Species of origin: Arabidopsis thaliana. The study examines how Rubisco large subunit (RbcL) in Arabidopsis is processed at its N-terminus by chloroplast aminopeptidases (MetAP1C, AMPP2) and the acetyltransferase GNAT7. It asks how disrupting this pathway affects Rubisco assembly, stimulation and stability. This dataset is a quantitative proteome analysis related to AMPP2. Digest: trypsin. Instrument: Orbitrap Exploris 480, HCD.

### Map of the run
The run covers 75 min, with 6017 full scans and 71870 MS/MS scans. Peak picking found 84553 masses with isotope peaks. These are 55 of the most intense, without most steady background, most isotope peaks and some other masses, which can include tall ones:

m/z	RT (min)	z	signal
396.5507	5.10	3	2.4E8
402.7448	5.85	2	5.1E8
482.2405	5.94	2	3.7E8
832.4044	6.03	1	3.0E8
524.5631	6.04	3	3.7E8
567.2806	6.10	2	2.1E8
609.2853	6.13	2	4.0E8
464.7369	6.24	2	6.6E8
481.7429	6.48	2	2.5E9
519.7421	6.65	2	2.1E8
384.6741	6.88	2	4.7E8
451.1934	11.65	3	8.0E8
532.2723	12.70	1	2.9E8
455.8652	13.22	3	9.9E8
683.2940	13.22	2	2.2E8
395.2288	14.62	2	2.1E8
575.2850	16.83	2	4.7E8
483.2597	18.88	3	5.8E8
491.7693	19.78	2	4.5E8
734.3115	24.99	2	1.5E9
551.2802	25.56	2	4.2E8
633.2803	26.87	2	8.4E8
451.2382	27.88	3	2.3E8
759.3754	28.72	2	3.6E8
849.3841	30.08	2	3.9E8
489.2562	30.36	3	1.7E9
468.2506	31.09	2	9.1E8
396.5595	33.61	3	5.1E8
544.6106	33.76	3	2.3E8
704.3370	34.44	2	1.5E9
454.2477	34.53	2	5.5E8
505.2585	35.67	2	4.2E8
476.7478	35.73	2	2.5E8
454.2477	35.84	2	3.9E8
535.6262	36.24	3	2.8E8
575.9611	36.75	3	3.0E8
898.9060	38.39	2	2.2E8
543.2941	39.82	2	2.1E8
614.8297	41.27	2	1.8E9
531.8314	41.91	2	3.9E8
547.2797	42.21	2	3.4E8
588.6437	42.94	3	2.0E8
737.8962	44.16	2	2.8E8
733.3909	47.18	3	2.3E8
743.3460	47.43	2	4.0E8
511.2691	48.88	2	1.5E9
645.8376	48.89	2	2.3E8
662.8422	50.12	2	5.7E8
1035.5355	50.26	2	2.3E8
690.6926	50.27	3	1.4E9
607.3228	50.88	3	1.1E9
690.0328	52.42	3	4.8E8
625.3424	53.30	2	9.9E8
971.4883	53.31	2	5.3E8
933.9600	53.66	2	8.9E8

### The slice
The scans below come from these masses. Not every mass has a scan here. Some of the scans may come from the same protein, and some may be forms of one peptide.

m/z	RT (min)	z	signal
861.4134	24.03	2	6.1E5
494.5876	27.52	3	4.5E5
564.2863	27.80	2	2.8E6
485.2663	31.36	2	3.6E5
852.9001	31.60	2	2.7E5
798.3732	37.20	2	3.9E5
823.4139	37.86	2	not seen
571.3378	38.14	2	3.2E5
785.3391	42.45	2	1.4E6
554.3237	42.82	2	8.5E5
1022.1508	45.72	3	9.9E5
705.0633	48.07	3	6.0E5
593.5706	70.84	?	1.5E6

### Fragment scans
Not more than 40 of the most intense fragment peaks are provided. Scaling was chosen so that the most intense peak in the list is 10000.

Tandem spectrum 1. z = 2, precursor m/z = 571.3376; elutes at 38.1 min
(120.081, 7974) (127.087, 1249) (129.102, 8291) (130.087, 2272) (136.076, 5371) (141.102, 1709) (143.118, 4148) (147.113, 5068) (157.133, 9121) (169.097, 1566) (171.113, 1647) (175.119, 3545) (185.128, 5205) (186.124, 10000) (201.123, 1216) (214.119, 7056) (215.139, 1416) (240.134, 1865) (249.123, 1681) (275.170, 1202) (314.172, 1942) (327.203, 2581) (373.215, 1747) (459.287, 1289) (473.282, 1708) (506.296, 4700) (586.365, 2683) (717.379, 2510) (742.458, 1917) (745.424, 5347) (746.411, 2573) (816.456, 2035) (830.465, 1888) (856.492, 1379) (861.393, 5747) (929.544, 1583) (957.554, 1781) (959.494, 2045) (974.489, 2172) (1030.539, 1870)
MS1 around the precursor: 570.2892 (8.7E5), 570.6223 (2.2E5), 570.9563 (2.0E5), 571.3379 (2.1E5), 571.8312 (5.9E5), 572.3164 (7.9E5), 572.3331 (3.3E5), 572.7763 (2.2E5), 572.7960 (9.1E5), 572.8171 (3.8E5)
Shortlist: {"ALTNGVLGIQR": "99%"}
Source protein: Proline-tRNA ligase (DUF1680) (At5g12950, Q9LXU4)
Assignments: 175.119 is y1+; 473.282 is y4+; 586.365 is y5+; 742.458 is y7+; 856.492 is y8+; 957.554 is y9+; 185.128 is b2+; 157.133 is a2+; 327.203 is internal GVLG
Probable second peptide in the scan: LAELEEALQK (2+, m/z 572.32): 147.113 is y1+; 275.170 is y2+; 314.172 is b3+; 717.379 is y6+; 830.465 is y7+; 1030.539 is y9+

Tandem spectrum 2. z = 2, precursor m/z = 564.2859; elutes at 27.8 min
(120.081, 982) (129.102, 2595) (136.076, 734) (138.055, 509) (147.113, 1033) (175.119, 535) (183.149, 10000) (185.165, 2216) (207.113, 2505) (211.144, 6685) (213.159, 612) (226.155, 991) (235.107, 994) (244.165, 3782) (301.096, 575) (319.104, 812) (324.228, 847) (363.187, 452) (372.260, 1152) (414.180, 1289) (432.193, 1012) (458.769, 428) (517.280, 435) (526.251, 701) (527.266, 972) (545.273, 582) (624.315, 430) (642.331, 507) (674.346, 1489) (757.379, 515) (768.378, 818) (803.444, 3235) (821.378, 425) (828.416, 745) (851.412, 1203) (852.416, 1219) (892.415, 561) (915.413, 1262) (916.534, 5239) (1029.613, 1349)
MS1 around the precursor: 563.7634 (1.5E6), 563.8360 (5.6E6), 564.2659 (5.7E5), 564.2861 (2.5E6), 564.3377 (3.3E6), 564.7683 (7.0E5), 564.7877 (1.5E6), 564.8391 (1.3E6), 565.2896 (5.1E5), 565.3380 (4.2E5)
Shortlist: {"IVM(ox)ELYTDK": "90%"}
Source protein: Peptidyl-prolyl cis-trans isomerase CYP18-3 (CYP18-3, P34790) (or a close relative)
Assignments: 147.113 is y1+; 363.187 is y3+; 526.251 is y4+; 768.378 is y6+; 915.413 is y7+; 213.159 is b2+; 129.102 is y1-H2O+; 851.412 is y7-CH4SO+; 185.165 is a2+; 136.076 is imm. Y; 852.416 is y7-CH4SO+ isotope

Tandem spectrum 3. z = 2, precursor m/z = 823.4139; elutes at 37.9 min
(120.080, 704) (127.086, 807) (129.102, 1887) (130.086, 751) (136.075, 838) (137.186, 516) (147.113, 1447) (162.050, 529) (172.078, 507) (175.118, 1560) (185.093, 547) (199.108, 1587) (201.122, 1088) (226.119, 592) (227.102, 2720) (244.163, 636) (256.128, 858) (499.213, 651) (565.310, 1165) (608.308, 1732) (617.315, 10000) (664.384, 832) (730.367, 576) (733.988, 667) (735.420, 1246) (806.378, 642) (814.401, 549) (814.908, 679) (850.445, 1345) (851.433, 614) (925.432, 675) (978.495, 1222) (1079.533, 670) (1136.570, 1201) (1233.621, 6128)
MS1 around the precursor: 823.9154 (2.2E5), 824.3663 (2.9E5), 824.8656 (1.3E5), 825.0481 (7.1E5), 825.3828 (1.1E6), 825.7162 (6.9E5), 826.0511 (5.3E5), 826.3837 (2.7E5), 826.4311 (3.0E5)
Shortlist: {"VSPEPGTQDAVAATFR": "99%"}
Source protein: Proline-tRNA ligase (DUF1680) (At5g12950, Q9LXU4)
Assignments: 175.118 is y1+; 565.310 is y5+; 664.384 is y6+; 735.420 is y7+; 850.445 is y8+; 978.495 is y9+; 1079.533 is y10+; 1136.570 is y11+; 1233.621 is y12+; 617.315 is y12++; 730.367 is y14++; 608.308 is y12-H2O++; 814.401 is prec-H2O++; 814.908 is prec-NH3++; 185.093 is internal SP; 199.108 is internal PE-CO; 227.102 is internal PE; 256.128 is internal PGT; 499.213 is internal PGTQD; 120.080 is imm. F

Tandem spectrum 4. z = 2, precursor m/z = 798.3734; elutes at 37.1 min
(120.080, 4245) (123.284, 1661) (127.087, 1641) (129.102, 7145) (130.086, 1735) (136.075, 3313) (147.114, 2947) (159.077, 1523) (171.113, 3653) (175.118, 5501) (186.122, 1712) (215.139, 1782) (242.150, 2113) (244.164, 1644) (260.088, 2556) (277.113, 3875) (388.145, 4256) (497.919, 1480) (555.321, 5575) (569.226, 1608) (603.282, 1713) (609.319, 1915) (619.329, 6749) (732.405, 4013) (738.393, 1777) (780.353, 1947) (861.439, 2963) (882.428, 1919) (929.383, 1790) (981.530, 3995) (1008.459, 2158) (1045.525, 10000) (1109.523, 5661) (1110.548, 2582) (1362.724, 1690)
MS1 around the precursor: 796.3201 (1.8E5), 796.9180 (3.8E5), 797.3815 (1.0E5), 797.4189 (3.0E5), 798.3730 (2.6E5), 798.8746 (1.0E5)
Shortlist: {"SGDQVTM(ox)ELPM(ox)SIR": "99%"}
Source protein: Proline-tRNA ligase (DUF1680) (At5g12950, Q9LXU4)
Assignments: 175.118 is y1+; 619.329 is y5+; 732.405 is y6+; 861.439 is y7+; 1109.523 is y9+; 260.088 is b3+; 388.145 is b4+; 555.321 is y5-CH4SO+; 1045.525 is y9-CH4SO+

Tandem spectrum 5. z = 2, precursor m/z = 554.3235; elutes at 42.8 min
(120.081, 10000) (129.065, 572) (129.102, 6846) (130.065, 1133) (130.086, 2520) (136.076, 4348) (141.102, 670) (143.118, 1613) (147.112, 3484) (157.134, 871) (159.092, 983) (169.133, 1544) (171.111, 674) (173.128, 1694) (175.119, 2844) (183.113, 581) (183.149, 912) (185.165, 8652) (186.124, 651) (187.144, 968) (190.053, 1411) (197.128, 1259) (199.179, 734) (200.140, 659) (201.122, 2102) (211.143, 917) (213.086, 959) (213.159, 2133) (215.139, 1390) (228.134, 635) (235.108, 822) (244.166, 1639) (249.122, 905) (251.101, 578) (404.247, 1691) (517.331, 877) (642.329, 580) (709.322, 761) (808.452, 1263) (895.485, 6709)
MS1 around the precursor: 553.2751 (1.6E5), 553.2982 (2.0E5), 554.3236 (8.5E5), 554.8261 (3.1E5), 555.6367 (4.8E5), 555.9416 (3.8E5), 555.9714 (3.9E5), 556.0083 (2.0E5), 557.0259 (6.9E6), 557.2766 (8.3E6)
Shortlist: {"VISGSFIGSIK": "99%"}
Source protein: Cinnamyl alcohol dehydrogenase 4 (CAD4, P48523)
Assignments: 147.112 is y1+; 404.247 is y4+; 517.331 is y5+; 808.452 is y8+; 895.485 is y9+; 213.159 is b2+; 129.102 is y1-H2O+; 130.086 is y1-NH3+; 185.165 is a2+; 143.118 is internal IG-CO; 171.111 is internal IG; 173.128 is internal IS-CO; 183.113 is internal IS-H2O; 201.122 is internal IS; 235.108 is internal SF; 120.081 is imm. F

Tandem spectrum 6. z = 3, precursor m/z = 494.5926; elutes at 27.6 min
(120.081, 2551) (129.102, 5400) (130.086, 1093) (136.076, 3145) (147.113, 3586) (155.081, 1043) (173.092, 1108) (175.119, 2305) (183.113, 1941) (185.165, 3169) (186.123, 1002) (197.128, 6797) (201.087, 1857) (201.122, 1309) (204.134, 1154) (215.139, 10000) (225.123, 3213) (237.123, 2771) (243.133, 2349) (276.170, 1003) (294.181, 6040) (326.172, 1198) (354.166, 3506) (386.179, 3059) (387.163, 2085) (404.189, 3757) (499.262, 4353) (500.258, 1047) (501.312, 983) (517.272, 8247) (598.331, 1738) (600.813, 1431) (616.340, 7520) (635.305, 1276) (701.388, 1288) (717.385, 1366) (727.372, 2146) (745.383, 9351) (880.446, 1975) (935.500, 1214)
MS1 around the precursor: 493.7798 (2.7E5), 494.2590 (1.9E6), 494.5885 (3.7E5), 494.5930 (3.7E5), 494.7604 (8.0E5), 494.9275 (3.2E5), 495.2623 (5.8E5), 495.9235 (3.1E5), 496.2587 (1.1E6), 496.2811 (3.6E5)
Relative to scan 2, the neutral mass is about 354.20 Da heavier. Shifted by that mass: that scan's y1+ to 501.312 (y4+ here), y3+ to 717.385 (y6+ here), y4+ to 880.446 (y7+ here).
Shortlist: {"IVM(ox)ELYTDKTPR": "99%"}
Source protein: Peptidyl-prolyl cis-trans isomerase CYP18-3 (CYP18-3, P34790)
Assignments: 175.119 is y1+; 501.312 is y4+; 616.340 is y5+; 717.385 is y6+; 880.446 is y7+; 635.305 is y10++; 598.331 is y5-H2O+; 185.165 is a2+; 136.076 is imm. Y

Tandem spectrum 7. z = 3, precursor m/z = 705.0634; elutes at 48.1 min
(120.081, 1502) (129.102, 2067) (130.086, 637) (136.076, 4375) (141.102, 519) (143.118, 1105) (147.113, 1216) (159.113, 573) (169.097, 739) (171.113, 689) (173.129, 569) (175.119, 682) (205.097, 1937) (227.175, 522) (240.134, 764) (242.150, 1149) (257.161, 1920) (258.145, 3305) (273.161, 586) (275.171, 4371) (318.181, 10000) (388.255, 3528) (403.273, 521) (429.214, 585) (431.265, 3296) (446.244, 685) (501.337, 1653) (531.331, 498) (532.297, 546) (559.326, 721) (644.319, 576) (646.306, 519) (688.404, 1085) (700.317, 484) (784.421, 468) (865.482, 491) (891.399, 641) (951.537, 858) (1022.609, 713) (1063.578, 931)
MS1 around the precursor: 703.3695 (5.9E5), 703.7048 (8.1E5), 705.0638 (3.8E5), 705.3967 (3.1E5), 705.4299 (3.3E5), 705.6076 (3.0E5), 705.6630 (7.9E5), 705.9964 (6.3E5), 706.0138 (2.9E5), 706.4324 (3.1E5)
Shortlist: {"VSLNGRPLNVPTSGNFLSIK": "60%"}
Source protein: Proline-tRNA ligase (DUF1680) (At5g12950, Q9LXU4), if the peptide is right
Assignments: 147.113 is y1+; 865.482 is y8+; 1063.578 is y10+; 532.297 is y10++; 951.537 is b9+; 129.102 is y1-H2O+; 130.086 is y1-NH3+; 169.097 is b2-H2O+; 159.113 is a2+; 120.081 is imm. F

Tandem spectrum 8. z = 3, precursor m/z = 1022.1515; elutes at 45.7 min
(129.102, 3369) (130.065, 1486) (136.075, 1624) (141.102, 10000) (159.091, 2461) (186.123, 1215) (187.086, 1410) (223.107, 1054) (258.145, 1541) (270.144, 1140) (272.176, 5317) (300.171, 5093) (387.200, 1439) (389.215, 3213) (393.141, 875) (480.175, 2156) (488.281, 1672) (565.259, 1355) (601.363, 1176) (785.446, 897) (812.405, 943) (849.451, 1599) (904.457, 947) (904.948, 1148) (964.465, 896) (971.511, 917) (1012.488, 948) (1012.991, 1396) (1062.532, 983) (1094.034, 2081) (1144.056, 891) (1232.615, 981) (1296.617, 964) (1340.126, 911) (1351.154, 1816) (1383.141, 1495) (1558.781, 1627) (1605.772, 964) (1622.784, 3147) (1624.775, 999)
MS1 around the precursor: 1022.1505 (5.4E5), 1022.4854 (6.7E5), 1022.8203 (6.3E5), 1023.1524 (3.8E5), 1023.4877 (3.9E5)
Shortlist: {"IWSYNDVYTDGKPTQGGFADTM(ox)IVNQK": "90%"}
Source protein: Cinnamyl alcohol dehydrogenase 4 (CAD4, P48523)
Assignments: 389.215 is y3+; 488.281 is y4+; 601.363 is y5+; 849.451 is y7+; 964.465 is y8+; 1296.617 is y12+; 1622.784 is y15+; 904.457 is y17++; 1012.488 is y19++; 1094.034 is y20++; 1383.141 is y25++; 300.171 is b2+; 387.200 is b3+; 129.102 is y1-H2O+; 258.145 is y2-NH3+; 785.446 is y7-CH4SO+; 971.511 is y9-CH4SO+; 1558.781 is y15-CH4SO+; 1605.772 is y15-NH3+; 272.176 is a2+; 186.123 is internal GK; 393.141 is internal YND; 480.175 is internal SYND; 136.075 is imm. Y; 159.091 is imm. W; 1012.991 is y19++ isotope

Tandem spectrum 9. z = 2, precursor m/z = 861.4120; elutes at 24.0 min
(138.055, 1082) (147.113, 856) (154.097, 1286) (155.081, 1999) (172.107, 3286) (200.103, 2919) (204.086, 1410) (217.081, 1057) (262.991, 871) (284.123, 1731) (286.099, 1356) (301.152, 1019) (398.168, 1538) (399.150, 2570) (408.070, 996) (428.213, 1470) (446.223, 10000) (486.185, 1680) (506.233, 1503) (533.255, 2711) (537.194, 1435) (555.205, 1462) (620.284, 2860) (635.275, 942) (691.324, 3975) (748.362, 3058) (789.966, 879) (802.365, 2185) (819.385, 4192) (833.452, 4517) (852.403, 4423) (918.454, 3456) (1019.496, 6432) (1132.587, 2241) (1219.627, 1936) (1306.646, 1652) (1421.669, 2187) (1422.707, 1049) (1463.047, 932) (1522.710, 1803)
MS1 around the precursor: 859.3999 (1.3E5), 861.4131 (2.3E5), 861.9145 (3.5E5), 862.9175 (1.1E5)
Shortlist: {"QATDSSLTVQASSPSDK": "99%"}
Source protein: Proline-tRNA ligase (DUF1680) (At5g12950, Q9LXU4)
Assignments: 147.113 is y1+; 446.223 is y4+; 533.255 is y5+; 620.284 is y6+; 691.324 is y7+; 819.385 is y8+; 918.454 is y9+; 1019.496 is y10+; 1132.587 is y11+; 1219.627 is y12+; 1306.646 is y13+; 1421.669 is y14+; 1522.710 is y15+; 200.103 is b2+; 301.152 is b3+; 428.213 is y4-H2O+; 802.365 is y8-NH3+; 284.123 is b3-NH3+; 398.168 is b4-H2O+; 399.150 is b4-NH3+; 486.185 is b5-NH3+; 172.107 is a2+; 852.403 is prec-H2O++; 217.081 is internal TD

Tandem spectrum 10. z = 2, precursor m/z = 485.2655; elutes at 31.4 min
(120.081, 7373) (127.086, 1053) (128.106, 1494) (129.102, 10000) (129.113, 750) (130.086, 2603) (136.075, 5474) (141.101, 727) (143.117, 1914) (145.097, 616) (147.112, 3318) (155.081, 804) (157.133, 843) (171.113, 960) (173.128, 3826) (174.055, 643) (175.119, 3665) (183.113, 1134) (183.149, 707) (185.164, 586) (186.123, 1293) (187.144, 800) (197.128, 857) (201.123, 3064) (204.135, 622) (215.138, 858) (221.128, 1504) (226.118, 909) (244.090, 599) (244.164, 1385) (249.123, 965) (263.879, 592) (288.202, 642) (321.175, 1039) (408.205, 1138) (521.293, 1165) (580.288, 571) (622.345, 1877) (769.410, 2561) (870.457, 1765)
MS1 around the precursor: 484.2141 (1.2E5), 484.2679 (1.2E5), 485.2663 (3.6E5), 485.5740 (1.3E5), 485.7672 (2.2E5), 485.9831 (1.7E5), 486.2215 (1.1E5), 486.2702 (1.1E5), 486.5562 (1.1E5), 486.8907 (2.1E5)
Shortlist: {"VTFTLSSSK": "99%"}
Source protein: Proline-tRNA ligase (DUF1680) (At5g12950, Q9LXU4)
Assignments: 147.112 is y1+; 321.175 is y3+; 408.205 is y4+; 521.293 is y5+; 622.345 is y6+; 769.410 is y7+; 870.457 is y8+; 201.123 is b2+; 129.102 is y1-H2O+; 130.086 is y1-NH3+; 183.113 is b2-H2O+; 173.128 is a2+; 187.144 is internal TL-CO; 197.128 is internal TL-H2O; 215.138 is internal TL; 221.128 is internal TF-CO; 249.123 is internal TF; 120.081 is imm. F

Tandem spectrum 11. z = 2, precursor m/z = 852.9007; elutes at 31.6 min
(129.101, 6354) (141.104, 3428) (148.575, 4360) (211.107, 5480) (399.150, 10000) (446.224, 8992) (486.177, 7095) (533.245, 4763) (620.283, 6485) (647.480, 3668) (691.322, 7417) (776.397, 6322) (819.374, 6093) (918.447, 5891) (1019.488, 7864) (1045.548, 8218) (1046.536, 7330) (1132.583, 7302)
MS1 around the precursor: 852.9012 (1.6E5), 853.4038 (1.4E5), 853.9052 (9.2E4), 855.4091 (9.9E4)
Relative to scan 9, this peptide measures about 17.02 Da lighter. Shared peaks include scan 9's y4+, y5+, y6+, y7+, y8+, y9+, y10+ and y11+.
Shortlist: {"(pyro)-QATDSSLTVQASSPSDK": "99%"}
Source protein: Proline-tRNA ligase (DUF1680) (At5g12950, Q9LXU4)
Assignments: 446.224 is y4+; 533.245 is y5+; 620.283 is y6+; 691.322 is y7+; 819.374 is y8+; 918.447 is y9+; 1019.488 is y10+; 1132.583 is y11+; 399.150 is b4+; 486.177 is b5+; 129.101 is y1-H2O+

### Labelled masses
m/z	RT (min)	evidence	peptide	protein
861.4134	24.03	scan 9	QATDSSLTVQASSPSDK	Proline-tRNA ligase (DUF1680) (Q9LXU4)
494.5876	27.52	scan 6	IVM(ox)ELYTDKTPR	CYP18-3
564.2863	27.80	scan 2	IVM(ox)ELYTDK	CYP18-3 (or a close relative)
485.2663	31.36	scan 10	VTFTLSSSK	Proline-tRNA ligase (DUF1680) (Q9LXU4)
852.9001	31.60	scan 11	(pyro)-QATDSSLTVQASSPSDK	Proline-tRNA ligase (DUF1680) (Q9LXU4)
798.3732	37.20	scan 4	SGDQVTM(ox)ELPM(ox)SIR	Proline-tRNA ligase (DUF1680) (Q9LXU4)
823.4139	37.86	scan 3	VSPEPGTQDAVAATFR	Proline-tRNA ligase (DUF1680) (Q9LXU4)
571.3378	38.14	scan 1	ALTNGVLGIQR	Proline-tRNA ligase (DUF1680) (Q9LXU4)
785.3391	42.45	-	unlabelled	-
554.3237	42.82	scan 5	VISGSFIGSIK	CAD4
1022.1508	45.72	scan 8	IWSYNDVYTDGKPTQGGFADTM(ox)IVNQK	CAD4
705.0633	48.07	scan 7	VSLNGRPLNVPTSGNFLSIK (uncertain)	Proline-tRNA ligase (DUF1680) (Q9LXU4), if the peptide is right
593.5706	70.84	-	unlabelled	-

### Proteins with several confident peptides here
- Scans 1, 3, 4, 9, 10 and 11: 5 peptides of Proline-tRNA ligase (DUF1680) (At5g12950, Q9LXU4). These scans cover residues 434-444, 541-549, 597-610, 690-705 and 740-756 of its 861 residues. Scan 7 may belong here too.
- Scans 2 and 6: 2 peptides of Peptidyl-prolyl cis-trans isomerase CYP18-3 (CYP18-3, P34790). These scans cover residues 20-31 of its 172 residues. 1 of the peptides could also come from a close relative.
- Scans 5 and 8: 2 peptides of Cinnamyl alcohol dehydrogenase 4 (CAD4, P48523). These scans cover residues 119-145 and 295-305 of its 365 residues.